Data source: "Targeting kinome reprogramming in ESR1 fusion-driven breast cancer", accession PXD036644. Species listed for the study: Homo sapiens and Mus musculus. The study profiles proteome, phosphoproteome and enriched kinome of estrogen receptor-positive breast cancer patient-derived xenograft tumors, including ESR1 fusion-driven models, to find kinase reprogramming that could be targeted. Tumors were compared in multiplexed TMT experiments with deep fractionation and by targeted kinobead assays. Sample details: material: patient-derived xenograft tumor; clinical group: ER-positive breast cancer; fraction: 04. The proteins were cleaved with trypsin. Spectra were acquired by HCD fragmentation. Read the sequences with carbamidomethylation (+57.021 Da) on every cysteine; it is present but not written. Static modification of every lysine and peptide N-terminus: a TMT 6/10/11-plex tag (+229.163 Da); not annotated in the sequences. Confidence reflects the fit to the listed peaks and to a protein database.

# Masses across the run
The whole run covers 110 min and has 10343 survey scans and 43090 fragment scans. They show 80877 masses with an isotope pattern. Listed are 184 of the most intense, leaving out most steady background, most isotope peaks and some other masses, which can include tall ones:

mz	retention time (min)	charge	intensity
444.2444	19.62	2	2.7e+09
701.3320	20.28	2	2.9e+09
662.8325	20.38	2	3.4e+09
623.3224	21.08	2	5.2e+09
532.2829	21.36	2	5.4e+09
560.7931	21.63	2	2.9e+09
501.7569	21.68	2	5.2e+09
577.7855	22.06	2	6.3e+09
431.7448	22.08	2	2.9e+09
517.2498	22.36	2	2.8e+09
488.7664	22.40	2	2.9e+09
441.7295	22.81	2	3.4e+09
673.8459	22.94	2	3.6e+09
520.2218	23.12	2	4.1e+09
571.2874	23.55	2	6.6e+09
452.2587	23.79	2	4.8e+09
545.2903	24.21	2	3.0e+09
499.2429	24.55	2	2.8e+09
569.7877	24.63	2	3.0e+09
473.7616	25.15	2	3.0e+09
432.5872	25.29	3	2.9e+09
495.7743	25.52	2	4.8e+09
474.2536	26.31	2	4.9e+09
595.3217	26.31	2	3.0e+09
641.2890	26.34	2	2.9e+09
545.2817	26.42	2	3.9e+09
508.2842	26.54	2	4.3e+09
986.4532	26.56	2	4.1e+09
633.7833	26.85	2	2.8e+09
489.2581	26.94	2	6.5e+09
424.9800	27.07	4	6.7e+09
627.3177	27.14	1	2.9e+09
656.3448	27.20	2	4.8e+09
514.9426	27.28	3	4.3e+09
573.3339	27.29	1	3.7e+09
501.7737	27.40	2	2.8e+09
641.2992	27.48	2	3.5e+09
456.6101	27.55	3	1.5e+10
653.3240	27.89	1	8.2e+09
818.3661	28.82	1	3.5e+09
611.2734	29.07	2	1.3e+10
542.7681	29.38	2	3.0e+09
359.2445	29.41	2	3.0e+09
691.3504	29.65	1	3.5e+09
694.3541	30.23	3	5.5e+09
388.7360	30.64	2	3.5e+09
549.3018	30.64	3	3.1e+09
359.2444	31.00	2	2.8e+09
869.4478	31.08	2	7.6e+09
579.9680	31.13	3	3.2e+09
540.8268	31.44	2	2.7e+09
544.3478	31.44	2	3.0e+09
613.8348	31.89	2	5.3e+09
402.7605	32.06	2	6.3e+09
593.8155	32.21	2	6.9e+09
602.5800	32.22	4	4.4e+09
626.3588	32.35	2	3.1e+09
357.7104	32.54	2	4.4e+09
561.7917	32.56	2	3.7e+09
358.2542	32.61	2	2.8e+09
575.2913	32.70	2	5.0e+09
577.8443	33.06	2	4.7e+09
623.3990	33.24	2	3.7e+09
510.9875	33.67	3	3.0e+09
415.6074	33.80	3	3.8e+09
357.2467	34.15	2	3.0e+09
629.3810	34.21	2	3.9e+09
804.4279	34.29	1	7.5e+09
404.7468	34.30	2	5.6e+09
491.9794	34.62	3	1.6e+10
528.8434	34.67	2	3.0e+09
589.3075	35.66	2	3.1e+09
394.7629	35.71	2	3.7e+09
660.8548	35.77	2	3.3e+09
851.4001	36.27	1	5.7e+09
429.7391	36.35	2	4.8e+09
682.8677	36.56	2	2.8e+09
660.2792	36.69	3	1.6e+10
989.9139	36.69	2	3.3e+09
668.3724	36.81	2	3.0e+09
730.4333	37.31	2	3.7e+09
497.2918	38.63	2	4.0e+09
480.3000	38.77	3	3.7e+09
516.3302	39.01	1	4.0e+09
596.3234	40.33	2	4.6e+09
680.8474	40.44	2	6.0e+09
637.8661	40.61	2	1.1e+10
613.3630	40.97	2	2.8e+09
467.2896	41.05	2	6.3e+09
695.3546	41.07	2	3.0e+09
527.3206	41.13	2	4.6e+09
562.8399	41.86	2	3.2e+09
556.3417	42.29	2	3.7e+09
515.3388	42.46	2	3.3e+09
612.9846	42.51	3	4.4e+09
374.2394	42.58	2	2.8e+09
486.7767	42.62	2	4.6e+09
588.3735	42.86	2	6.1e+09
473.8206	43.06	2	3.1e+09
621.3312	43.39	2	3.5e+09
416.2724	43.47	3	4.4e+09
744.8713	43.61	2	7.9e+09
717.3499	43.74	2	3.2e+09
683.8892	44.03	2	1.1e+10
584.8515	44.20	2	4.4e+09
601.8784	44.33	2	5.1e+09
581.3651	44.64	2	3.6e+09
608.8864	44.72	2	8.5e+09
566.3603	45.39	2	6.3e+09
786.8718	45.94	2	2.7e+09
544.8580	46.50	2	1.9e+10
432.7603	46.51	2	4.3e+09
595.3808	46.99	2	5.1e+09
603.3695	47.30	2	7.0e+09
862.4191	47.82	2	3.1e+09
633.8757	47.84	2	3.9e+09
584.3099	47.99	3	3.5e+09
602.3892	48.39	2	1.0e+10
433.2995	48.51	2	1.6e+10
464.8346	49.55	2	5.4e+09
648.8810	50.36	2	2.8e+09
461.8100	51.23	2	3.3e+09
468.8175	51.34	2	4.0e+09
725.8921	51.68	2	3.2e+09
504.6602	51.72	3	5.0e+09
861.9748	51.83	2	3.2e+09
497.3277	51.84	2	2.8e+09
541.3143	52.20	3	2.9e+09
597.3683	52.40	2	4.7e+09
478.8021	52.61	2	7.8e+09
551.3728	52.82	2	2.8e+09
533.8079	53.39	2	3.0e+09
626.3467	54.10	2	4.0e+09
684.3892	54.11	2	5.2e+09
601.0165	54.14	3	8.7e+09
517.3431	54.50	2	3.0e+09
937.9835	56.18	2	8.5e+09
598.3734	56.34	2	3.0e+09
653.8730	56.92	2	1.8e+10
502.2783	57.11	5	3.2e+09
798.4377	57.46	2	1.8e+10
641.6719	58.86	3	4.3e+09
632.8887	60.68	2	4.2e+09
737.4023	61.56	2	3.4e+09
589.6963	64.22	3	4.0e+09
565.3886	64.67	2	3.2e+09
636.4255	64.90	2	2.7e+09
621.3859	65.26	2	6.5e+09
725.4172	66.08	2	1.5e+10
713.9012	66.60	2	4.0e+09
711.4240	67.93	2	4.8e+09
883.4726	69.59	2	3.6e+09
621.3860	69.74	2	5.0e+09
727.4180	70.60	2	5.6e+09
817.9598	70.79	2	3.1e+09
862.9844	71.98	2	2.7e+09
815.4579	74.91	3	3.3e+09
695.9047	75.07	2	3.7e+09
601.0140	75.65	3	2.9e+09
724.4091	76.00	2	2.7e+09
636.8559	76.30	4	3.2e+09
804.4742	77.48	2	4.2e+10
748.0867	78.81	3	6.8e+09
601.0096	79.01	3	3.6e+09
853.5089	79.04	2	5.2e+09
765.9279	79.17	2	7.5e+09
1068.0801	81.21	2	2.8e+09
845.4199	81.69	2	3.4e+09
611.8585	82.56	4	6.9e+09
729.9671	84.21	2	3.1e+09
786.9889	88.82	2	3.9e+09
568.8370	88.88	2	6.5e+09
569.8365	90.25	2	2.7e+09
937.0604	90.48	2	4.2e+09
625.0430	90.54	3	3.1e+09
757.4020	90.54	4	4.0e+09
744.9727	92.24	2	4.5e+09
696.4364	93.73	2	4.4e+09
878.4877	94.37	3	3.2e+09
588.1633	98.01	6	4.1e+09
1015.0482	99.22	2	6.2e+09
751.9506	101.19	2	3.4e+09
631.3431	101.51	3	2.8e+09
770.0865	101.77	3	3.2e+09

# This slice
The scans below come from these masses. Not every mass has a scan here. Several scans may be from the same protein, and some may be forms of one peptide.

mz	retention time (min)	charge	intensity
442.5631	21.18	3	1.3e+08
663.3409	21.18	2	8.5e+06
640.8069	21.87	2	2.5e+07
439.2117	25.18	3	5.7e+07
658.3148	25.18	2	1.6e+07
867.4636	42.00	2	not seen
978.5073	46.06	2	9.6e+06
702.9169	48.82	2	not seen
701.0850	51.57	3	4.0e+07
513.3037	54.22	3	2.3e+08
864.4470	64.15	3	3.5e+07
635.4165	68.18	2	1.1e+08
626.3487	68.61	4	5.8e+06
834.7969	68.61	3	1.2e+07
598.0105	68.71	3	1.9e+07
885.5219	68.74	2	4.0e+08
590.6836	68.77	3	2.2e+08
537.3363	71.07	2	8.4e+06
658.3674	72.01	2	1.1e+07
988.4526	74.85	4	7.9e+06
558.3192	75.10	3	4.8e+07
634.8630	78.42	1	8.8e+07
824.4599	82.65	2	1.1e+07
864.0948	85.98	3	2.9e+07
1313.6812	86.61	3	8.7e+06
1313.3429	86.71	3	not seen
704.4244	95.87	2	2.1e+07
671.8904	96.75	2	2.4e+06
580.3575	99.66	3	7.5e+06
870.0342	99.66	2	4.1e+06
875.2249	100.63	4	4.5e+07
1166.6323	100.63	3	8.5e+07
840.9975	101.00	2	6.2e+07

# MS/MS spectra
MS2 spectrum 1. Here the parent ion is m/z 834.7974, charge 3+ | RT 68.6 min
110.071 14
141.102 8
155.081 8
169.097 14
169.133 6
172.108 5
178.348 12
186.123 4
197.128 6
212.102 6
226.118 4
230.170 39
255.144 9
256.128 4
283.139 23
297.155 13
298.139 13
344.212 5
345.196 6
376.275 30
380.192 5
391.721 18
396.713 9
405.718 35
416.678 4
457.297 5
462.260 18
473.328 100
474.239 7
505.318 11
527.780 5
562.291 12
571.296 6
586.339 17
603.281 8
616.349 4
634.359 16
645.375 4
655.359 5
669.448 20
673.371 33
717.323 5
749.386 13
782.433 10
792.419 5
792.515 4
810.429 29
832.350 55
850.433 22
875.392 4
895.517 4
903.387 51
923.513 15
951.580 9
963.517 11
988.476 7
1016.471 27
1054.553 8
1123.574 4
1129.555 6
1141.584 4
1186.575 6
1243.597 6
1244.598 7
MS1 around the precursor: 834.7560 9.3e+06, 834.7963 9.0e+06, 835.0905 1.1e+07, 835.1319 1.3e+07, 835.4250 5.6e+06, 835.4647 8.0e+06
Ranked matches:
1. NLESHLMSPAEIPGQPVPK, probability 99%
Protein: Eukaryotic translation initiation factor 4E transporter (EIF4ENIF1, Q9NRA8, Homo sapiens)
Peak assignments: 473.328 (y2), 230.170 (tag ion), 405.718 (b5²⁺), 673.371 (b4), 376.275 (y1), 810.429 (b5), 283.139 (int. PGQ), 669.448 (y4), 462.260 (b6²⁺), 586.339 (b3), 923.513 (b6), 169.097 (int. PA), 110.071 (immonium H), 298.139 (int. PAE), 562.291 (b8-H2O²⁺), 782.433 (a5), 396.713 (b5-H2O²⁺), 951.580 (y7), 141.102 (int. PA-CO), 1054.553 (b7), 155.081 (int. PG), 571.296 (b8²⁺), 169.133 (int. PV-CO), 197.128 (int. PV), 655.359 (b4-H2O), 792.419 (b5-H2O), 380.192 (int. PGQP), 457.297 (b2), 344.212 (b1), 527.780 (b7²⁺), 1123.574 (b8-H2O), 1141.584 (b8), 256.128 (int. SPA), 895.517 (a6), 645.375 (a4), 226.118 (int. QP)

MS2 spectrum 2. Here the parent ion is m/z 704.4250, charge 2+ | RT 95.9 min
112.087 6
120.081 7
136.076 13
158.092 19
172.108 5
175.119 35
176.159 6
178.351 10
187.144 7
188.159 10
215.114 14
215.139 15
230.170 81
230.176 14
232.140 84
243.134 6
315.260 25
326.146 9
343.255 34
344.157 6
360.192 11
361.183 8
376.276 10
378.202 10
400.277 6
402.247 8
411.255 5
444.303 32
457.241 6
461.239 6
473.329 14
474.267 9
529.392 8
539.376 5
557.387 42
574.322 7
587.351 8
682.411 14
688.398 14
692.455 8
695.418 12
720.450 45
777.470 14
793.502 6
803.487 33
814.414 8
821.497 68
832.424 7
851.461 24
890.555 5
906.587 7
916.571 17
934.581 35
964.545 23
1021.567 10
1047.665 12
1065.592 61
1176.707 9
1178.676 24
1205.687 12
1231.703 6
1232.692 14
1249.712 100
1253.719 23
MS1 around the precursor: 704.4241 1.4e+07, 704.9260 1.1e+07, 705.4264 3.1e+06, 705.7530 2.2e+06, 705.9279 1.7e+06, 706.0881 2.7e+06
Ranked matches:
1. LTLYTLLEGR, probability 99%
Protein: Collagen alpha-1(VII) chain (Col7a1, Q63870, Mus musculus)
Peak assignments: 232.140 (y2), 230.170 (tag ion), 821.497 (b5), 1065.592 (y9), 720.450 (b4), 557.387 (b3), 175.119 (y1), 934.581 (b6), 343.255 (b1), 803.487 (b5-H2O), 444.303 (b2), 315.260 (a1), 851.461 (y7), 964.545 (y8), 158.092 (y1-NH3), 916.571 (b6-H2O), 215.139 (int. TL), 215.114 (y2-NH3), 688.398 (y6), 136.076 (immonium Y), 1047.665 (b7), 695.418 (prec-H2O²⁺), 360.192 (int. TLY-H2O), 378.202 (int. TLY), 1176.707 (b8), 474.267 (y4), 587.351 (y5), 529.392 (a3), 361.183 (y3), 692.455 (a4), 906.587 (a6), 187.144 (int. TL-CO), 457.241 (y4-NH3), 112.087 (immonium R-NH3), 344.157 (y3-NH3), 243.134 (int. LE), 793.502 (a5), 539.376 (b3-H2O)

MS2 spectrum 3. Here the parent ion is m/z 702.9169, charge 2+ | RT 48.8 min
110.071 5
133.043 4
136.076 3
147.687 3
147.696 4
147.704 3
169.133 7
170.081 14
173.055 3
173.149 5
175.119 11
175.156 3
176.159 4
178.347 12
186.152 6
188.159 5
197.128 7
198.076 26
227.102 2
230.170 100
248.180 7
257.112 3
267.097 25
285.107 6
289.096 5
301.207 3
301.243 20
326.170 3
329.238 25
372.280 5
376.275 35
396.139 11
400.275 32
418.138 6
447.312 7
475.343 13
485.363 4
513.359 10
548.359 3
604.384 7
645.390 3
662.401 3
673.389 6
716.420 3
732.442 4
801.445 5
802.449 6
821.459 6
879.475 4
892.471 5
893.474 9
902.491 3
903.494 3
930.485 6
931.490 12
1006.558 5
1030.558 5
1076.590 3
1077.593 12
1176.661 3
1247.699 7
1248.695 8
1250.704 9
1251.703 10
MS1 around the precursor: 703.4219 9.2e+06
Ranked matches:
1. VAICQEVK, probability 99%
Protein: Zinc finger protein 217 (ZNF217, O75362, Homo sapiens)
Peak assignments: 230.170 (tag ion), 376.275 (y1), 400.275 (b2), 329.238 (b1), 301.243 (a1), 475.343 (y2), 513.359 (b3), 604.384 (y3), 930.485 (b6), 673.389 (b4), 418.138 (int. CQE), 372.280 (a2), 801.445 (b5), 892.471 (y5), 133.043 (immonium C(cam)), 485.363 (a3), 732.442 (y4), 903.494 (a6 M+1), 645.390 (a4), 902.491 (a6), 1076.590 (y7)

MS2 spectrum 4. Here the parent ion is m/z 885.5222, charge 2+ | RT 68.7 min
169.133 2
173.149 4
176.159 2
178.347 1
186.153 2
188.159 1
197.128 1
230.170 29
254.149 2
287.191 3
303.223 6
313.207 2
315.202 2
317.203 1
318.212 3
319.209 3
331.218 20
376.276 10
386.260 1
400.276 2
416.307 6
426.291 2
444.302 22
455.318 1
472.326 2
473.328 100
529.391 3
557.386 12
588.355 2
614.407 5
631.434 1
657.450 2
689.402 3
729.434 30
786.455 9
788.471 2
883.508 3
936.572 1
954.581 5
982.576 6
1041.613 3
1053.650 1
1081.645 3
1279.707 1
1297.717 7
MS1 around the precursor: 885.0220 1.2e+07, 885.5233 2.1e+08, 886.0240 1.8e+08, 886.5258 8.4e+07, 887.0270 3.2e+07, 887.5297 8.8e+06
Ranked matches:
1. TLLGDGPVVTDPK, probability 99%
Protein: Rho GDP-dissociation inhibitor 2 (ARHGDIB, P52566, Homo sapiens)
Peak assignments: 473.328 (y2), 729.434 (b5), 230.170 (tag ion), 444.302 (b2), 331.218 (b1), 557.386 (b3), 376.276 (y1), 786.455 (b6), 1297.717 (b11), 982.576 (b8), 416.307 (a2), 303.223 (a1), 954.581 (a8), 614.407 (b4), 1081.645 (b9), 529.391 (a3), 883.508 (b7), 1041.613 (y8), 689.402 (y4), 426.291 (b2-H2O), 588.355 (y3), 254.149 (int. GPV), 788.471 (y5), 169.133 (int. PV-CO), 1279.707 (b11-H2O), 1053.650 (a9), 197.128 (int. PV), 455.318 (y2-H2O)

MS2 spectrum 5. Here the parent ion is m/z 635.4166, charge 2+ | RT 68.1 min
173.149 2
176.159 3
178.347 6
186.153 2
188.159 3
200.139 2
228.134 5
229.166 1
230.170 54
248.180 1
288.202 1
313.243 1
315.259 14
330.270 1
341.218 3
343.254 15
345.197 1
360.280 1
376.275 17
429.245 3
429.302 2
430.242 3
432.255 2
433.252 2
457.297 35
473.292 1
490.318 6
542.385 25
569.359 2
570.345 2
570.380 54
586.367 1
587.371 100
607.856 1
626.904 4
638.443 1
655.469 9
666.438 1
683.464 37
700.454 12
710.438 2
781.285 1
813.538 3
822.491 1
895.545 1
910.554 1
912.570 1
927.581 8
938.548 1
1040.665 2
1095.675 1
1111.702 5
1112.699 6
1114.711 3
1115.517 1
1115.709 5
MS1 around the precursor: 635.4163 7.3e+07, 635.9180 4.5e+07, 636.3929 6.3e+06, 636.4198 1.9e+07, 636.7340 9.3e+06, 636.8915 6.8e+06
Ranked matches:
1. LNLLPNK, probability 70%
Peak assignments: 587.371 (y3), 570.380 (b3), 230.170 (tag ion), 683.464 (b4), 457.297 (b2), 542.385 (a3), 376.275 (y1), 343.254 (b1), 315.259 (a1), 700.454 (y4), 655.469 (a4), 927.581 (y6), 490.318 (y2), 228.134 (int. NL), 626.904 (prec-NH3²⁺), 813.538 (y5), 341.218 (int. NLL), 570.345 (y3-NH3), 429.302 (a2), 200.139 (int. NL-CO), 569.359 (y3-H2O), 910.554 (y6-NH3), 473.292 (y2-NH3), 666.438 (b4-NH3)

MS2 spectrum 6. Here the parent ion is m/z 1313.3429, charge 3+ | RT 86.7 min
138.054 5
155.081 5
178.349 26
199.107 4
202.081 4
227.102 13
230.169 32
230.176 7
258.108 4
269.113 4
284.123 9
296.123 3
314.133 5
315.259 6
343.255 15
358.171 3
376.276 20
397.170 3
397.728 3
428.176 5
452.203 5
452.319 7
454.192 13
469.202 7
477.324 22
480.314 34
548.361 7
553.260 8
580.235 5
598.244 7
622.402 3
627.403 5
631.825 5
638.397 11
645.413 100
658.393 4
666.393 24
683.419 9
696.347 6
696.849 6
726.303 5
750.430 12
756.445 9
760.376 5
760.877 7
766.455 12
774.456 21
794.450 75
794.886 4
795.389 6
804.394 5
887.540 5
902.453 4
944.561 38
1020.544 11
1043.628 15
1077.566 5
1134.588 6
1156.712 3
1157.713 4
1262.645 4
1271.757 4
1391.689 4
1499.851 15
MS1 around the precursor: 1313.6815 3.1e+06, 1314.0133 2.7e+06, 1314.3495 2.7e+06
Ranked matches:
1. LHWQPEGGQEQSLTLGPESNSYNLVGLEPATK, probability 99%
Protein: Collagen alpha-1(VII) chain (Col7a1, Q63870, Mus musculus)
Peak assignments: 645.413 (y4), 794.450 (b4), 944.561 (y7), 480.314 (b2), 230.169 (tag ion), 666.393 (b3), 477.324 (y2), 774.456 (y5), 376.276 (y1), 1043.628 (y8), 343.255 (b1), 227.102 (int. PE), 766.455 (a4), 1020.544 (b6), 638.397 (a3), 756.445 (y5-H2O), 284.123 (int. PEG), 452.319 (a2), 760.877 (b11²⁺ M+1), 598.244 (int. PEGGQE), 469.202 (int. PEGGQ), 548.361 (y3), 315.259 (a1), 696.849 (b10²⁺ M+1), 696.347 (b10²⁺), 795.389 (b12-H2O²⁺ M+1), 1134.588 (b8), 1077.566 (b7), 314.133 (int. PES), 631.825 (b9²⁺), 452.203 (int. HWQ), 887.540 (y6), 760.376 (b11²⁺), 428.176 (int. PESN), 155.081 (int. GP), 627.403 (y4-H2O), 1391.689 (b10), 1262.645 (b9), 258.108 (int. QE), 199.107 (int. PE-CO), 1157.713 (y9 M+1), 202.081 (int. SN), 902.453 (b14-NH3²⁺), 794.886 (b12-H2O²⁺), 1156.712 (y9), 397.728 (b4²⁺), 296.123 (int. PES-H2O)

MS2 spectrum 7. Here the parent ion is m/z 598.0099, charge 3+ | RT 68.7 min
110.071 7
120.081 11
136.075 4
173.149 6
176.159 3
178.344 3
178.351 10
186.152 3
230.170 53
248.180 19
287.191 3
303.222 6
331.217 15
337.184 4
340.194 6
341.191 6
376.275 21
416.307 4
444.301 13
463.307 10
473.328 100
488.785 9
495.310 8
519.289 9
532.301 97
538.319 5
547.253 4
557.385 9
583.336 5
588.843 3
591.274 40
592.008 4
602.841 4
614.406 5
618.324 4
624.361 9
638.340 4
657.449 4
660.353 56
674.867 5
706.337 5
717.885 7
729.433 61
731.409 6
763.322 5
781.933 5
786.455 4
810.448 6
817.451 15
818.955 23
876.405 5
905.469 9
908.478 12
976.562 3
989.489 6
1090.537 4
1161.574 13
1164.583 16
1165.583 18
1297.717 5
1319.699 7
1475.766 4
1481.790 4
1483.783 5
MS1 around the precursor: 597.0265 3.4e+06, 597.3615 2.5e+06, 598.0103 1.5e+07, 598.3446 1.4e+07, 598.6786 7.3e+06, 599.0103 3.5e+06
Ranked matches: none found

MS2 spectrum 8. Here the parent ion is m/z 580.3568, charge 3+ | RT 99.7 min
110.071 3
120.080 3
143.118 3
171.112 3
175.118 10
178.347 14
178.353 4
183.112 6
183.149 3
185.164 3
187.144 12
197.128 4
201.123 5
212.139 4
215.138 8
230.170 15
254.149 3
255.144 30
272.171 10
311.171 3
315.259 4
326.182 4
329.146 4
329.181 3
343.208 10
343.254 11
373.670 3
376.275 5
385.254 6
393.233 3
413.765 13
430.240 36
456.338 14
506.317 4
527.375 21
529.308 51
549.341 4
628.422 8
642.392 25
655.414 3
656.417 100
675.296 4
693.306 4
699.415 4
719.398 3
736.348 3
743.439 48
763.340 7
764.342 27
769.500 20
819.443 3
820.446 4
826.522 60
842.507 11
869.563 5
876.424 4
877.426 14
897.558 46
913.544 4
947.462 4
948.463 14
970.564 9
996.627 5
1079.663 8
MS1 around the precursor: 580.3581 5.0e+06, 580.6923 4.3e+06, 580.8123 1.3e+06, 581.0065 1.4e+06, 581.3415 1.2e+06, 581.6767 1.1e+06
Ranked matches:
1. LLAEIGAVTLVSAPR, probability 99%
Protein: tRNA-splicing endonuclease subunit Sen34 (TSEN34, Q9BSV6, Homo sapiens)
Peak assignments: 656.417 (b4), 826.522 (b6), 529.308 (y5), 743.439 (y7), 897.558 (b7), 430.240 (y4), 255.144 (y2-NH3), 642.392 (y6), 527.375 (b3), 769.500 (b5), 230.170 (tag ion), 456.338 (b2), 187.144 (int. TL-CO), 842.507 (y8), 343.254 (b1), 272.171 (y2), 343.208 (y3), 175.118 (y1), 970.564 (y10), 1079.663 (b9-H2O), 215.138 (int. TL), 628.422 (a4), 183.112 (int. VT-H2O), 869.563 (a7), 996.627 (b8), 201.123 (int. VT), 913.544 (y9), 315.259 (a1), 326.182 (y3-NH3), 197.128 (int. TL-H2O), 171.112 (int. IG), 329.181 (int. GAVT), 143.118 (int. IG-CO)

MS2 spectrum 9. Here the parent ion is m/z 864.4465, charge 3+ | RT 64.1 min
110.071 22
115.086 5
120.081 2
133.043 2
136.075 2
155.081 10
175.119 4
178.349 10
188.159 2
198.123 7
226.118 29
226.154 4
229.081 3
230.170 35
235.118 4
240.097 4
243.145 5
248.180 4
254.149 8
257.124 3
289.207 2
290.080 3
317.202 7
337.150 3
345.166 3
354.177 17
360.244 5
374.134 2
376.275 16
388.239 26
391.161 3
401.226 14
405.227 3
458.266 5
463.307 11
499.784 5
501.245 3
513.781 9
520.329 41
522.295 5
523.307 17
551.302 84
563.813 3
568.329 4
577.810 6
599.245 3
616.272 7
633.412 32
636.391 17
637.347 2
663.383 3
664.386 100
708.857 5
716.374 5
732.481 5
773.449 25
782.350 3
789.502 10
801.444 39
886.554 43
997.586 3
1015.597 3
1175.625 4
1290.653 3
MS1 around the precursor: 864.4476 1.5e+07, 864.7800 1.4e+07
Ranked matches:
1. SAYLHPQQFDCEPGVLGSK, probability 99%
Protein: Tripartite motif-containing protein 26 (TRIM26, Q12899, Homo sapiens)
Peak assignments: 664.386 (b4), 551.302 (b3), 886.554 (y7), 520.329 (y3), 801.444 (b5), 230.170 (tag ion), 633.412 (y4), 226.118 (int. PQ), 388.239 (b2), 773.449 (a5), 110.071 (immonium H), 523.307 (a3), 636.391 (a4), 354.177 (int. PQQ), 376.275 (y1), 401.226 (b5²⁺), 463.307 (y2), 155.081 (int. PG), 789.502 (y6), 513.781 (b7²⁺), 254.149 (int. PGV), 317.202 (b1), 198.123 (int. PQ-CO), 616.272 (int. PQQFD), 577.810 (b8²⁺), 708.857 (b10²⁺), 499.784 (y8-NH3²⁺), 732.481 (y5), 360.244 (a2), 1175.625 (y9), 235.118 (int. HP), 391.161 (int. QFD), 501.245 (int. PQQF), 1290.653 (y10), 290.080 (int. CE), 257.124 (int. QQ), 997.586 (y8-H2O), 1015.597 (y8), 136.075 (immonium Y), 133.043 (immonium C(cam)), 120.081 (immonium F), 289.207 (a1)

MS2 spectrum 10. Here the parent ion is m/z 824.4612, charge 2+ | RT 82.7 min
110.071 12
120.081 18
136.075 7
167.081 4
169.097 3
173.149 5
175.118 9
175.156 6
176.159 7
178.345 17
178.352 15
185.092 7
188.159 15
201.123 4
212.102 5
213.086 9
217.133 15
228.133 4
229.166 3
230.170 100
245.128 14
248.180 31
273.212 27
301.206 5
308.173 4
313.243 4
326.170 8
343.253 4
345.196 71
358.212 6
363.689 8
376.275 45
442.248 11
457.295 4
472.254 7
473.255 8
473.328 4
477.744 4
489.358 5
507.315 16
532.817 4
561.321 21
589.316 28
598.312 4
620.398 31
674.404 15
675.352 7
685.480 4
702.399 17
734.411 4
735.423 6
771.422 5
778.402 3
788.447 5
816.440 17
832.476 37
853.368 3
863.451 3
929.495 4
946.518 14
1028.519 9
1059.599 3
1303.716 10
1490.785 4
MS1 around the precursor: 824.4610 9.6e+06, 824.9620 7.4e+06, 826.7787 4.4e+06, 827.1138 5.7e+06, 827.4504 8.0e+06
Ranked matches:
1. DPFLNPDLMK, probability 99%
Protein: Guanine nucleotide-binding protein G(I)/G(S)/G(O) subunit gamma-13 (GNG13, Q9P2W3, Homo sapiens)
Peak assignments: 230.170 (tag ion), 345.196 (b1), 376.275 (y1), 832.476 (y5), 620.398 (y3), 589.316 (b3), 561.321 (a3), 120.081 (immonium F), 702.399 (b4), 816.440 (b5), 507.315 (y2), 217.133 (int. PF-CO), 674.404 (a4), 245.128 (int. PF), 946.518 (y6), 442.248 (b2), 1303.716 (y9), 1028.519 (b7), 213.086 (int. PD), 326.170 (int. PDL), 472.254 (int. PFLN), 185.092 (int. PD-CO), 735.423 (y4), 358.212 (int. PFL), 212.102 (int. NP), 788.447 (a5), 929.495 (y6-NH3), 228.133 (int. LN), 1059.599 (y7)

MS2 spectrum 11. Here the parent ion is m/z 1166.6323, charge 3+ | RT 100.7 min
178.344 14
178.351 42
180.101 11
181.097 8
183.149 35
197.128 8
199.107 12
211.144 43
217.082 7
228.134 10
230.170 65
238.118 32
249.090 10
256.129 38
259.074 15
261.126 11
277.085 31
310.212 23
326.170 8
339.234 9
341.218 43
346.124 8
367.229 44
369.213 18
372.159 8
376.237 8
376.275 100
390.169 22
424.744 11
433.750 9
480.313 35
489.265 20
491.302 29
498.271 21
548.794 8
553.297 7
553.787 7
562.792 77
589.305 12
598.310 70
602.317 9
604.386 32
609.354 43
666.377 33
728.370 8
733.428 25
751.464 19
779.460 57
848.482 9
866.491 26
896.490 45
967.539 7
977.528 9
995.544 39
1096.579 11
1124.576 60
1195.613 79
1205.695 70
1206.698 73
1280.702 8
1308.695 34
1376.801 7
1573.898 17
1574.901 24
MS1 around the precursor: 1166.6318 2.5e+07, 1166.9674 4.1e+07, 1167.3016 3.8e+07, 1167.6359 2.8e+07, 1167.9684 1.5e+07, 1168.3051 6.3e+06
Ranked matches:
1. HLEGLSEEAIM[Oxidation]ELNLPTGIPIVYELDK, probability 99%
Protein: Phosphoglycerate mutase 1 (PGAM1, P18669, Homo sapiens)
Peak assignments: 376.275 (y1), 1195.613 (b9), 562.792 (b8²⁺), 1206.698 (y8 M+1), 598.310 (b9²⁺), 1205.695 (y8), 230.170 (tag ion), 1124.576 (b8), 779.460 (b5), 896.490 (y5), 367.229 (b1), 609.354 (b3), 341.218 (int. LNL), 211.144 (int. LP), 256.129 (int. PTG), 183.149 (int. LP-CO), 480.313 (b2), 1308.695 (b10), 666.377 (b4), 238.118 (int. PTG-H2O), 604.386 (y3), 277.085 (int. M[Oxidation]E), 491.302 (y2), 866.491 (b6), 733.428 (y4), 1574.901 (y12 M+1), 310.212 (int. PIV), 390.169 (int. IM[Oxidation]E), 498.271 (b7²⁺), 489.265 (b7-H2O²⁺), 751.464 (a5), 369.213 (int. LPTG), 1573.898 (y12), 259.074 (int. M[Oxidation]E-H2O), 589.305 (b9-H2O²⁺), 199.107 (int. PT), 424.744 (b6-H2O²⁺), 261.126 (int. IM[Oxidation]), 1096.579 (a8), 228.134 (int. LN), 249.090 (int. M[Oxidation]E-CO), 848.482 (b6-H2O), 433.750 (b6²⁺), 602.317 (int. PIVYE), 977.528 (b7-H2O), 339.234 (a1), 1280.702 (a10), 728.370 (b11²⁺), 181.097 (int. PT-H2O), 346.124 (int. SEE), 372.159 (int. IM[Oxidation]E-H2O), 217.082 (int. SE), 553.787 (b8-H2O²⁺)

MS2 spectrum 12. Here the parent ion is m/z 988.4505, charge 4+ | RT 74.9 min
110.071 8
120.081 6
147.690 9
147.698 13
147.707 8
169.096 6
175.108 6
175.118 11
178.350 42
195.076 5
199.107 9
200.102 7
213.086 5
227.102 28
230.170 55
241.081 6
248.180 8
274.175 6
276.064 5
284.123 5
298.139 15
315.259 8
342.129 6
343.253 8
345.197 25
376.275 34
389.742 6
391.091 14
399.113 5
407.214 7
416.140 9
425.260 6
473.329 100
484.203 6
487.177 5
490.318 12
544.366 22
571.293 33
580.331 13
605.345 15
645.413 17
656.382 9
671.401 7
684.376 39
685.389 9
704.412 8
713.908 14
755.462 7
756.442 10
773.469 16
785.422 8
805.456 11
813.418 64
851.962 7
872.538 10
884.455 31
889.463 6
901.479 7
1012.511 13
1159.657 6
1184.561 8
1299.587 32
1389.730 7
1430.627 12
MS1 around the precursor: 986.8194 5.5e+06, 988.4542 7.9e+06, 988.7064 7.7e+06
Ranked matches:
1. DPELEAQGDDMVCDDPEAGEMTSEN[Deamidated]LVQTAPK, probability 70%
2. DPELEAQGDDMVCDDPEAGEMTSENLVQTAPK with an M+1 precursor, probability 20%
The extra dalton could be deamidation or an isotope peak.
Protein: ATP-dependent RNA helicase DDX24 (DDX24, Q9GZR7, Homo sapiens)
Peak assignments (top candidate): 473.329 (y2), 813.418 (b5), 230.170 (tag ion), 684.376 (b4), 376.275 (y1), 571.293 (b3), 1299.587 (b10), 884.455 (b6), 227.102 (int. PE), 345.197 (b1), 544.366 (y3), 645.413 (y4), 773.469 (y5), 298.139 (int. PEA), 391.091 (int. CDD), 1012.511 (b7), 1430.627 (b11), 872.538 (y6), 756.442 (y5-NH3), 656.382 (a4), 199.107 (int. PE-CO), 416.140 (int. QGDD), 1184.561 (b9), 785.422 (a5), 755.462 (y5-H2O), 200.102 (int. AQ), 169.096 (int. AP), 484.203 (int. PEAGE), 342.129 (int. DPE), 213.086 (int. DP), 276.064 (int. CD)

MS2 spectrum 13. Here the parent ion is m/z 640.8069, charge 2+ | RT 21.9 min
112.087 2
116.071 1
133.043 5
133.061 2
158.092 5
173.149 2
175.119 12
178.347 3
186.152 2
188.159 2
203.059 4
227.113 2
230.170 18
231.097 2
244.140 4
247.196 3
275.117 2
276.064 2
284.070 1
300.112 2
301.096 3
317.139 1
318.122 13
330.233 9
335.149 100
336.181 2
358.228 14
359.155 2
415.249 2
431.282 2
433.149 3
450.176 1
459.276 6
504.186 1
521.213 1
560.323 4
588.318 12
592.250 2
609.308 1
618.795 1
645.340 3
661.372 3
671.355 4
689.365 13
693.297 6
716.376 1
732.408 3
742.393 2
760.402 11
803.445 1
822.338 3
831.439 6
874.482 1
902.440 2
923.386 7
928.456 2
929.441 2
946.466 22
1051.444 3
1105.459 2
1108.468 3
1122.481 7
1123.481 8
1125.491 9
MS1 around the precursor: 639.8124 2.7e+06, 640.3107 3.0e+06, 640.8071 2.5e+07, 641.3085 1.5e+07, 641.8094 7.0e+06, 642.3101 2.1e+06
Ranked matches:
1. QTETAADCR, probability 99%
Protein: Zinc finger protein 217 (ZNF217, O75362, Homo sapiens)
Peak assignments: 335.149 (y2), 946.466 (b7), 230.170 (tag ion), 358.228 (b1), 318.122 (y2-NH3), 689.365 (b4), 175.119 (y1), 588.318 (b3), 760.402 (b5), 330.233 (a1), 923.386 (y8), 831.439 (b6), 459.276 (b2), 693.297 (y6), 158.092 (y1-NH3), 133.043 (immonium C(cam)), 671.355 (b4-H2O), 560.323 (a3), 732.408 (a5), 433.149 (y3-NH3), 661.372 (a4), 822.338 (y7), 742.393 (b5-H2O), 112.087 (immonium R-NH3), 592.250 (y5), 276.064 (int. DC), 431.282 (a2), 231.097 (int. TE), 359.155 (int. TAAD), 928.456 (b7-H2O), 929.441 (b7-NH3), 504.186 (y4-NH3), 450.176 (y3), 803.445 (a6), 317.139 (y2-H2O), 521.213 (y4)

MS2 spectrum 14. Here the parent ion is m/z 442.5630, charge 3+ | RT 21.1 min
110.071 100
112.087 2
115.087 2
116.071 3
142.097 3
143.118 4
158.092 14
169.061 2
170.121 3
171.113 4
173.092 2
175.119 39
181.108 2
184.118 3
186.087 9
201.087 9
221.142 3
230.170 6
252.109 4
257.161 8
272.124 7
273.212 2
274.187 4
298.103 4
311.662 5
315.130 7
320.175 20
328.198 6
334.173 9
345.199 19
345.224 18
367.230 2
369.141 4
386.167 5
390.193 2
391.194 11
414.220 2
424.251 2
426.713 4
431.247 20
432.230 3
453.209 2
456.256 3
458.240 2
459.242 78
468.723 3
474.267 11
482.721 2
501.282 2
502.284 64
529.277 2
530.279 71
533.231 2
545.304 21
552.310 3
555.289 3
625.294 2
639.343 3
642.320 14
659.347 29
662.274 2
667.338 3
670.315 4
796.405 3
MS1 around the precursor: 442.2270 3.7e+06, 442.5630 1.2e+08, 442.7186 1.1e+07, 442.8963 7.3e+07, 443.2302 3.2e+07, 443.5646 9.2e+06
Ranked matches:
1. DNAHNAEAVR, probability 99%
Protein: Collagen alpha-1(VII) chain (Col7a1, Q63870, Mus musculus)
Peak assignments: 110.071 (immonium H), 459.242 (b2), 530.279 (b3), 502.284 (a3), 175.119 (y1), 659.347 (y6), 545.304 (y5), 431.247 (a2), 345.199 (b1), 345.224 (y3), 158.092 (y1-NH3), 642.320 (y6-NH3), 391.194 (b5²⁺), 474.267 (y4), 186.087 (int. NA), 334.173 (b4²⁺), 201.087 (int. AE), 257.161 (y2-NH3), 315.130 (int. NAE), 272.124 (int. AEA), 230.170 (tag ion), 328.198 (y3-NH3), 386.167 (int. NAEA), 143.118 (int. AV-CO), 252.109 (int. HN), 274.187 (y2), 426.713 (b6²⁺), 171.113 (int. AV), 667.338 (b4), 456.256 (y4-H2O), 639.343 (a4), 796.405 (y7), 173.092 (int. AE-CO), 390.193 (y7-NH3²⁺), 112.087 (immonium R-NH3), 482.721 (b7-NH3²⁺)

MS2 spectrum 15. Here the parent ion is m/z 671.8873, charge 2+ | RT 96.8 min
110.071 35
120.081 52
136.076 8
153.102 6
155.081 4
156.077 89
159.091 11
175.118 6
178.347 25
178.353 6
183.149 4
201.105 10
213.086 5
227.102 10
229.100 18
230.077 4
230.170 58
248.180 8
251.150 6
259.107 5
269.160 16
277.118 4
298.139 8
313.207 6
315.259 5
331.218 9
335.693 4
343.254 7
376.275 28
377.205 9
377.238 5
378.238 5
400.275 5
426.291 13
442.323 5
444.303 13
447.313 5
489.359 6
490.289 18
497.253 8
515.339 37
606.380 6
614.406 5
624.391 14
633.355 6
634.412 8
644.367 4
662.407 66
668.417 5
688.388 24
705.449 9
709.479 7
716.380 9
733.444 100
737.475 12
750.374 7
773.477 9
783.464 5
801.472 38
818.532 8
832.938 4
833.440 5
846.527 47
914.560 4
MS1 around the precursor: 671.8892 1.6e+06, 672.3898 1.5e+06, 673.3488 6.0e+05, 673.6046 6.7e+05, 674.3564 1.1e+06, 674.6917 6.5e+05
Ranked matches:
1. TLAFAIPMIH, probability 99%
Protein: ATP-dependent RNA helicase DDX24 (DDX24, Q9GZR7, Homo sapiens)
Peak assignments: 733.444 (b5), 156.077 (y1), 662.407 (b4), 230.170 (tag ion), 120.081 (immonium F), 846.527 (b6), 515.339 (b3), 110.071 (immonium H), 229.100 (int. PM), 269.160 (y2), 444.303 (b2), 426.291 (b2-H2O), 201.105 (int. PM-CO), 331.218 (b1), 705.449 (a5), 497.253 (y4), 634.412 (a4), 818.532 (a6), 251.150 (y2-H2O)

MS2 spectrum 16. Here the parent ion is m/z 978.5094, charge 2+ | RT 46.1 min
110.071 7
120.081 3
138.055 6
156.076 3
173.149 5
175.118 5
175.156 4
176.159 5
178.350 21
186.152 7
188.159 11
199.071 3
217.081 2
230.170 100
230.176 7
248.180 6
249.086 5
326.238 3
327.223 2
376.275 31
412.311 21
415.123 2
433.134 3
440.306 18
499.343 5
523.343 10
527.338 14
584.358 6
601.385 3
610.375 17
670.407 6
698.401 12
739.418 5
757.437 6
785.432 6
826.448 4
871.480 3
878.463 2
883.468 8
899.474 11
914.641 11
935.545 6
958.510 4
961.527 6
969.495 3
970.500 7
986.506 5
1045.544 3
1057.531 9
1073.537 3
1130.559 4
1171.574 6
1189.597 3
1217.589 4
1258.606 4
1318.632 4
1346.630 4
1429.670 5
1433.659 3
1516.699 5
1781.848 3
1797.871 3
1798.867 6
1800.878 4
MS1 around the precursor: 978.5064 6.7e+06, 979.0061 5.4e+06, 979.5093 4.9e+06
Ranked matches:
1. PLSGNSNSSGSESFK, probability 99%
Protein: Protein SCAF11 (SCAF11, Q99590, Homo sapiens)
Peak assignments: 230.170 (tag ion), 376.275 (y1), 412.311 (a2), 440.306 (b2), 610.375 (y3), 527.338 (b3), 698.401 (b5), 899.474 (b7), 523.343 (y2), 1057.531 (y8), 883.468 (y6), 970.500 (y7), 785.432 (b6), 584.358 (b4), 757.437 (a6), 670.407 (a5), 1171.574 (y9), 499.343 (a3), 739.418 (y4), 986.506 (b8), 1516.699 (y13), 1429.670 (y12), 1346.630 (b12), 1258.606 (y10), 826.448 (y5), 1130.559 (b10), 1217.589 (b11), 958.510 (a8), 1318.632 (a12), 871.480 (a7), 1073.537 (b9), 120.081 (immonium F), 1189.597 (a11), 199.071 (int. SE-H2O), 1045.544 (a9), 1433.659 (b13), 969.495 (prec-H2O²⁺), 217.081 (int. SE), 327.223 (b1)

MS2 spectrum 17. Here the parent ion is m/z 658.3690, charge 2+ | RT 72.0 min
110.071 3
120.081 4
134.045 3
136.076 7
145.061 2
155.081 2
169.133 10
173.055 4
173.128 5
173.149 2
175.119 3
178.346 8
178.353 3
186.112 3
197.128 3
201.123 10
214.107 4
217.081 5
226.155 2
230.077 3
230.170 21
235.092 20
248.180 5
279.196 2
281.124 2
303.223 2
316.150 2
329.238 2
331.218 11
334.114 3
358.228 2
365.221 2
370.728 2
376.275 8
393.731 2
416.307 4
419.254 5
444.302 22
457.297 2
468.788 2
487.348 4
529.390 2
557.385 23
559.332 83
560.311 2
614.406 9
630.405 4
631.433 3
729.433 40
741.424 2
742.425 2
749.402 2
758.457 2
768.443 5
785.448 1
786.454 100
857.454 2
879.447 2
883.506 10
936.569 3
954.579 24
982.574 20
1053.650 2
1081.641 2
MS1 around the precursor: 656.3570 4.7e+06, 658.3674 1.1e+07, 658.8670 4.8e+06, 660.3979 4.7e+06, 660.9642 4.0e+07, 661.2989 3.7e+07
Against scan 4, the neutral mass is about 454.31 Da lighter. Shared peaks include that scan's b2, b3, b4, b5, b6, b7, b8 and b9. Moved by the same mass: scan 4's y3 to 134.045 (y1 here), y4 to 235.092 (y2 here).
Ranked matches:
1. TLLGDGPVVTD, probability 99%
Protein: Rho GDP-dissociation inhibitor 2 (ARHGDIB, P52566, Homo sapiens)
Peak assignments: 786.454 (b6), 729.433 (b5), 954.579 (a8), 557.385 (b3), 444.302 (b2), 230.170 (tag ion), 235.092 (y2), 982.574 (b8), 331.218 (b1), 169.133 (int. PV-CO), 883.506 (b7), 201.123 (int. VT), 614.406 (b4), 173.128 (int. VT-CO), 768.443 (b6-H2O), 217.081 (y2-H2O), 416.307 (a2), 173.055 (int. GD), 197.128 (int. PV), 230.077 (int. GDG), 134.045 (y1), 155.081 (int. GP), 529.390 (a3), 316.150 (y3-H2O), 303.223 (a1), 1081.641 (b9), 145.061 (int. GD-CO), 758.457 (a6), 1053.650 (a9)

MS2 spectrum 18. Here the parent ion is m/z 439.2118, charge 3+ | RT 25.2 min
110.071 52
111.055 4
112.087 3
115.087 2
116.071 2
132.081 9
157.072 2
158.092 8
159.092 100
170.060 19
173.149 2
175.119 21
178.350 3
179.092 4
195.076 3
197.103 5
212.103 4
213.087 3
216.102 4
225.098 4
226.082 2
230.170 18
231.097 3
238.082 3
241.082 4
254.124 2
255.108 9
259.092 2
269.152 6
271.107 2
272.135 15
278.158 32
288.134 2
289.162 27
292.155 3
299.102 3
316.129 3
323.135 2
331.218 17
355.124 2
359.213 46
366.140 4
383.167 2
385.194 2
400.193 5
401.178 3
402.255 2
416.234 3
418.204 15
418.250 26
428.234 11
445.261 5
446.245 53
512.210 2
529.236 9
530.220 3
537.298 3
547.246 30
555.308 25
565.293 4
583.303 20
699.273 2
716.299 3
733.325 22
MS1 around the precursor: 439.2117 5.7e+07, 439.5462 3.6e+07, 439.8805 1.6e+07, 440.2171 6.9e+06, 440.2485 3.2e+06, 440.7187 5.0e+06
Ranked matches:
1. ESHWEENR, probability 99%
Protein: Protein SCAF11 (SCAF11, Q99590, Homo sapiens)
Peak assignments: 159.092 (immonium W), 446.245 (b2), 110.071 (immonium H), 359.213 (b1), 547.246 (y4), 289.162 (y2), 418.250 (a2), 555.308 (a3), 733.325 (y5), 175.119 (y1), 583.303 (b3), 230.170 (tag ion), 331.218 (a1), 272.135 (y2-NH3), 418.204 (y3), 428.234 (b2-H2O), 529.236 (y4-H2O), 158.092 (y1-NH3), 197.103 (int. SH-CO), 400.193 (y3-H2O), 241.082 (int. EE-H2O), 565.293 (b3-H2O), 225.098 (int. SH), 401.178 (y3-NH3), 112.087 (immonium R-NH3), 316.129 (int. WE), 530.220 (y4-NH3), 292.155 (b3²⁺), 716.299 (y5-NH3), 231.097 (int. EE-CO), 288.134 (int. WE-CO), 259.092 (int. EE), 385.194 (b4²⁺)

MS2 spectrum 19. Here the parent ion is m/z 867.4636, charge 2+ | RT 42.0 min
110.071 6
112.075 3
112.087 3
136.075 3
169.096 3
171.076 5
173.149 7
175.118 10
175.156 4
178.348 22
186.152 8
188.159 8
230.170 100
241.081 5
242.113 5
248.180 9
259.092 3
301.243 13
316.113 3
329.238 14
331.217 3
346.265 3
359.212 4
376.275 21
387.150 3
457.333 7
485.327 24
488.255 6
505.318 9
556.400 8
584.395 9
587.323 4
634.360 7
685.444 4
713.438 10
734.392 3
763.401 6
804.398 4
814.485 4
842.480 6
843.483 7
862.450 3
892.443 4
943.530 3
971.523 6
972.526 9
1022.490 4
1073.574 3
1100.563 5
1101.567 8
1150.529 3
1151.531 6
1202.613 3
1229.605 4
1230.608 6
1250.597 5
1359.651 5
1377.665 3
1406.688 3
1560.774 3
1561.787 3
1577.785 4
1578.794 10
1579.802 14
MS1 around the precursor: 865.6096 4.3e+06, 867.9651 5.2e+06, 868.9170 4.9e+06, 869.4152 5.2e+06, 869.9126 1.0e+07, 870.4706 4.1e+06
Ranked matches:
1. ILQEEEEEEK, probability 99%
Protein: Coiled-coil domain-containing protein 43 (CCDC43, Q96MW1, Homo sapiens)
Peak assignments: 230.170 (tag ion), 376.275 (y1), 713.438 (b4), 505.318 (y2), 584.395 (b3), 556.400 (a3), 634.360 (y3), 842.480 (b5), 763.401 (y4), 971.523 (b6), 1100.563 (b7), 892.443 (y5), 814.485 (a5), 685.444 (a4), 1229.605 (b8), 1150.529 (y7), 943.530 (a6)

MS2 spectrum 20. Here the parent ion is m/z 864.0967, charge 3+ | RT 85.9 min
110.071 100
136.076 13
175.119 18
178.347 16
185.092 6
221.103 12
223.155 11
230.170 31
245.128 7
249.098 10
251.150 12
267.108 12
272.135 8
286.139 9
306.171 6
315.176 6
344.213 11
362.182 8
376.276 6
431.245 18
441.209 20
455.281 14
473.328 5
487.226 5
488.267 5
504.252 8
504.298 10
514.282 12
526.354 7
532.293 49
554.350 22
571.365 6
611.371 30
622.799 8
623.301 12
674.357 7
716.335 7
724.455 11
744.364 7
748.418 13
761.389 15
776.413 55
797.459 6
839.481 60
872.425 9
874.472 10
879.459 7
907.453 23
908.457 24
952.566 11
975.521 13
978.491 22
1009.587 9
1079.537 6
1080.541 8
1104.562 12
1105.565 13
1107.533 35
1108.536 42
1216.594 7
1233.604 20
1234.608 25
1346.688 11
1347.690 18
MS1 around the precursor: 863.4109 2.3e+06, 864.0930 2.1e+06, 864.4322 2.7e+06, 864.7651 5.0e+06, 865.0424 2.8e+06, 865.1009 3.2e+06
Ranked matches:
1. NSTPFMAEHLEETLSAVTNNR, probability 99%
Protein: Eukaryotic translation initiation factor 4E transporter (EIF4ENIF1, Q9NRA8, Homo sapiens)
Peak assignments: 110.071 (immonium H), 776.413 (b5), 532.293 (b3), 1108.536 (b8 M+1), 1107.533 (b8), 230.170 (tag ion), 1234.608 (y11 M+1), 908.457 (b6 M+1), 907.453 (b6), 978.491 (b7), 1233.604 (y11), 1347.690 (y12 M+1), 175.119 (y1), 431.245 (b2), 761.389 (y7), 748.418 (a5), 975.521 (y9), 1105.565 (y10 M+1), 1104.562 (y10), 514.282 (b3-H2O), 251.150 (int. HL), 623.301 (b9²⁺ M+1), 267.108 (int. EH), 223.155 (int. HL-CO), 344.213 (b1), 1346.688 (y12), 874.472 (y8), 504.298 (a3), 249.098 (int. EH-H2O), 286.139 (int. STP), 504.252 (y4), 622.799 (b9²⁺), 1080.541 (a8 M+1), 272.135 (y2-NH3), 674.357 (y6), 744.364 (y7-NH3), 879.459 (a6), 245.128 (int. PF), 1079.537 (a8), 488.267 (y9²⁺), 487.226 (y4-NH3)

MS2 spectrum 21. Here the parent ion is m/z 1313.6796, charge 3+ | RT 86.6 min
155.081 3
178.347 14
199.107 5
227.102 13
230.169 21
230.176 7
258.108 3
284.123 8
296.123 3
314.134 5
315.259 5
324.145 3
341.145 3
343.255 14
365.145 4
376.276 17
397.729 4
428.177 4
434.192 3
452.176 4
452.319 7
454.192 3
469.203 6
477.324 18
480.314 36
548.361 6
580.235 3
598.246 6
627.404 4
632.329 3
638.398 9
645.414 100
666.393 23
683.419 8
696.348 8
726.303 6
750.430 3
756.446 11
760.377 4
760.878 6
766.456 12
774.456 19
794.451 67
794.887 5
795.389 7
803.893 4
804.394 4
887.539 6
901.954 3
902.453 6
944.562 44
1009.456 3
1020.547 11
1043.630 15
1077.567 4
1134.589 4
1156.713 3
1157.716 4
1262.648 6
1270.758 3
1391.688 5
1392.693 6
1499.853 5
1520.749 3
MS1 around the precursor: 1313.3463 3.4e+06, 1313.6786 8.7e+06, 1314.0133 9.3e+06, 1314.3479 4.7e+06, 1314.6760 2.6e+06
Ranked matches:
1. LHWQPEGGQEQSLTLGPESNSYNLVGLEPATK with an M+1 precursor, probability 90%
2. LHWQPEGGQEQSLTLGPESN[Deamidated]SYNLVGLEPATK, probability 5%
The extra dalton could be deamidation or an isotope peak.
Protein: Collagen alpha-1(VII) chain (Col7a1, Q63870, Mus musculus)
Peak assignments (top candidate): 645.414 (y4), 794.451 (b4), 944.562 (y7), 480.314 (b2), 666.393 (b3), 230.169 (tag ion), 774.456 (y5), 477.324 (y2), 376.276 (y1), 1043.630 (y8), 343.255 (b1), 227.102 (int. PE), 766.456 (a4), 1020.547 (b6), 756.446 (y5-H2O), 638.398 (a3), 284.123 (int. PEG), 696.348 (b10²⁺), 452.319 (a2), 795.389 (b12-H2O²⁺ M+1), 887.539 (y6), 469.203 (int. PEGGQ), 1262.648 (b9), 760.878 (b11²⁺ M+1), 902.453 (b14-NH3²⁺), 548.361 (y3), 1392.693 (b10 M+1), 598.246 (int. PEGGQE), 1391.688 (b10), 199.107 (int. PE-CO), 314.134 (int. PES), 315.259 (a1), 794.887 (b12-H2O²⁺), 428.177 (int. PESN), 365.145 (int. NSY), 1077.567 (b7), 627.404 (y4-H2O), 804.394 (b12²⁺ M+1), 1134.589 (b8), 1157.716 (y9 M+1), 760.377 (b11²⁺), 452.176 (int. SNSY), 803.893 (b12²⁺), 397.729 (b4²⁺), 155.081 (int. GP), 901.954 (b14-H2O²⁺), 296.123 (int. PES-H2O), 1156.713 (y9), 258.108 (int. QE), 1270.758 (y10), 324.145 (int. HW), 341.145 (int. PEGG)

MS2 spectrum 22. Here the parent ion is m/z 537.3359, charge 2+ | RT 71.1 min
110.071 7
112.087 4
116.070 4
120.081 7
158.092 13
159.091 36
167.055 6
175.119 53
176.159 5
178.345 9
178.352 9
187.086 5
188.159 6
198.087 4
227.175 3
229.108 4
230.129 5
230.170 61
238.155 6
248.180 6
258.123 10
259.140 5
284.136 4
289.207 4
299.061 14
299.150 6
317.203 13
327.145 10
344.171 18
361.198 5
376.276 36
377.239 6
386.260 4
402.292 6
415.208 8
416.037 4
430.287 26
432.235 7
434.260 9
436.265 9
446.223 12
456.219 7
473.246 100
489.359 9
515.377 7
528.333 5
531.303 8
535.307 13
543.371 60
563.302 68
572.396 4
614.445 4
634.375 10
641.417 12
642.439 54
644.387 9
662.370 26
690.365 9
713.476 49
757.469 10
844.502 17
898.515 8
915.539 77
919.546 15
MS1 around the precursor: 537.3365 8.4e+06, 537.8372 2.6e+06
Ranked matches:
1. SLLVAWR, probability 99%
Protein: Collagen alpha-1(VII) chain (Col7a1, Q63870, Mus musculus)
Peak assignments: 230.170 (tag ion), 543.371 (b3), 642.439 (b4), 175.119 (y1), 713.476 (b5), 159.091 (immonium W), 430.287 (b2), 344.171 (y2-NH3), 158.092 (y1-NH3), 317.203 (b1), 757.469 (y6), 644.387 (y5), 415.208 (y3-NH3), 531.303 (y4), 515.377 (a3), 432.235 (y3), 402.292 (a2), 361.198 (y2), 528.333 (prec-H2O²⁺), 614.445 (a4), 289.207 (a1), 112.087 (immonium R-NH3)

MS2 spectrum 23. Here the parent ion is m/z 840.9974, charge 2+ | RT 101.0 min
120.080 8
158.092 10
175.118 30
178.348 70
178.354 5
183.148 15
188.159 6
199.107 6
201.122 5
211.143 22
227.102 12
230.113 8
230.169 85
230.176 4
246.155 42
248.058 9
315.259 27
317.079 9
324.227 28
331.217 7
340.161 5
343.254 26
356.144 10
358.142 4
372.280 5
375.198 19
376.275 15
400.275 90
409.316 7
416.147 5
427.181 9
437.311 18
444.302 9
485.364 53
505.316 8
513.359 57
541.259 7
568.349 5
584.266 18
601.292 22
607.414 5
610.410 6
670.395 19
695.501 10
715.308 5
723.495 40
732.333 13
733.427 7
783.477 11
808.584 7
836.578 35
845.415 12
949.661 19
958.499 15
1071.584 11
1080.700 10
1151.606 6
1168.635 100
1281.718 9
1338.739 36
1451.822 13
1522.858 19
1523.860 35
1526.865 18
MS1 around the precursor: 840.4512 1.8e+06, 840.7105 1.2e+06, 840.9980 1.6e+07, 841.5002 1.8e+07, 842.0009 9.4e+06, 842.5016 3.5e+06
Ranked matches:
1. LGLPLLLMPEEAR, probability 99%
Protein: tRNA-splicing endonuclease subunit Sen34 (TSEN34, Q9BSV6, Homo sapiens)
Peak assignments: 1168.635 (y10), 400.275 (b2), 230.169 (tag ion), 513.359 (b3), 485.364 (a3), 246.155 (y2), 723.495 (b5), 1338.739 (y12), 836.578 (b6), 175.118 (y1), 324.227 (int. LPL), 315.259 (a1), 343.254 (b1), 601.292 (y5), 211.143 (int. LP), 949.661 (b7), 375.198 (y3), 584.266 (y5-NH3), 437.311 (int. LPLL), 958.499 (y8), 183.148 (int. LP-CO), 732.333 (y6), 227.102 (int. PE), 845.415 (y7), 1071.584 (y9), 356.144 (int. PEE), 695.501 (a5), 1080.700 (b8), 158.092 (y1-NH3), 427.181 (int. PEEA), 1281.718 (y11), 808.584 (a6), 199.107 (int. PE-CO), 610.410 (b4), 1151.606 (y10-NH3), 568.349 (int. PLLLM), 372.280 (a2), 715.308 (y6-NH3), 358.142 (int. MPE)

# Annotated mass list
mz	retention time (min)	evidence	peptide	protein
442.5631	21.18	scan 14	DNAHNAEAVR	Col7a1
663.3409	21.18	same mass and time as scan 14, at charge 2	DNAHNAEAVR	Col7a1
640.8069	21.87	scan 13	QTETAADCR	ZNF217
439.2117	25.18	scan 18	ESHWEENR	SCAF11
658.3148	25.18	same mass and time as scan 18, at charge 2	ESHWEENR	SCAF11
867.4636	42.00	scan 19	ILQEEEEEEK	CCDC43
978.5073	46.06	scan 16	PLSGNSNSSGSESFK	SCAF11
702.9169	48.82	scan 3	VAICQEVK	ZNF217
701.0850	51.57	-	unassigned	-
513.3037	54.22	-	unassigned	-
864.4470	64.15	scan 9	SAYLHPQQFDCEPGVLGSK	TRIM26
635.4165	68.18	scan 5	LNLLPNK (uncertain)	-
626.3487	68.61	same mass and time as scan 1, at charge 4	NLESHLMSPAEIPGQPVPK	EIF4ENIF1
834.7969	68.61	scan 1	NLESHLMSPAEIPGQPVPK	EIF4ENIF1
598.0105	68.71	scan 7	unassigned	-
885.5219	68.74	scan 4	TLLGDGPVVTDPK	ARHGDIB
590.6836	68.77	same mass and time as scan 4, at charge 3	TLLGDGPVVTDPK	ARHGDIB
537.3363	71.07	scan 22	SLLVAWR	Col7a1
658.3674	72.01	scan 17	TLLGDGPVVTD	ARHGDIB
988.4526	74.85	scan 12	DPELEAQGDDMVCDDPEAGEMTSEN[Deamidated]LVQTAPK (uncertain)	DDX24
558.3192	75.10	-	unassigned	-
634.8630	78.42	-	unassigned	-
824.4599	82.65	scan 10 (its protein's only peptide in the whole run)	DPFLNPDLMK	GNG13 (rests on one peptide)
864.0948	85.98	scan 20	NSTPFMAEHLEETLSAVTNNR	EIF4ENIF1
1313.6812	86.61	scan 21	LHWQPEGGQEQSLTLGPESNSYNLVGLEPATK with an M+1 precursor	Col7a1
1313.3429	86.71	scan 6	LHWQPEGGQEQSLTLGPESNSYNLVGLEPATK	Col7a1
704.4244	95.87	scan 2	LTLYTLLEGR	Col7a1
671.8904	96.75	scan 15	TLAFAIPMIH	DDX24
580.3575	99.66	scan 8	LLAEIGAVTLVSAPR	TSEN34
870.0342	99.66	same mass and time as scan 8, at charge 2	LLAEIGAVTLVSAPR	TSEN34
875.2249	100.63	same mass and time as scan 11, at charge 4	HLEGLSEEAIM[Oxidation]ELNLPTGIPIVYELDK	PGAM1
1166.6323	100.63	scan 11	HLEGLSEEAIM[Oxidation]ELNLPTGIPIVYELDK	PGAM1
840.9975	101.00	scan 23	LGLPLLLMPEEAR	TSEN34

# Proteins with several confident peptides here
- Scans 1 and 20: 2 peptides of Eukaryotic translation initiation factor 4E transporter (EIF4ENIF1, Q9NRA8, Homo sapiens). These scans cover residues 453-473 and 506-524 of its 985 residues.
- Scans 2, 6, 14, 21 and 22: 4 peptides of Collagen alpha-1(VII) chain (Col7a1, Q63870, Mus musculus). These scans cover residues 343-349, 483-492, 899-930 and 1065-1074 of its 2944 residues.
- Scans 3 and 13: 2 peptides of Zinc finger protein 217 (ZNF217, O75362, Homo sapiens). These scans cover residues 307-314 and 667-675 of its 1048 residues.
- Scans 4 and 17: 2 peptides of Rho GDP-dissociation inhibitor 2 (ARHGDIB, P52566, Homo sapiens). These scans cover residues 51-63 of its 201 residues.
- Scans 8 and 23: 2 peptides of tRNA-splicing endonuclease subunit Sen34 (TSEN34, Q9BSV6, Homo sapiens). These scans cover residues 46-73 of its 310 residues.
- Scans 12 and 15: 2 peptides of ATP-dependent RNA helicase DDX24 (DDX24, Q9GZR7, Homo sapiens). These scans cover residues 122-153 and 244-253 of its 859 residues.
- Scans 16 and 18: 2 peptides of Protein SCAF11 (SCAF11, Q99590, Homo sapiens). These scans cover residues 1044-1051 and 1102-1116 of its 1463 residues.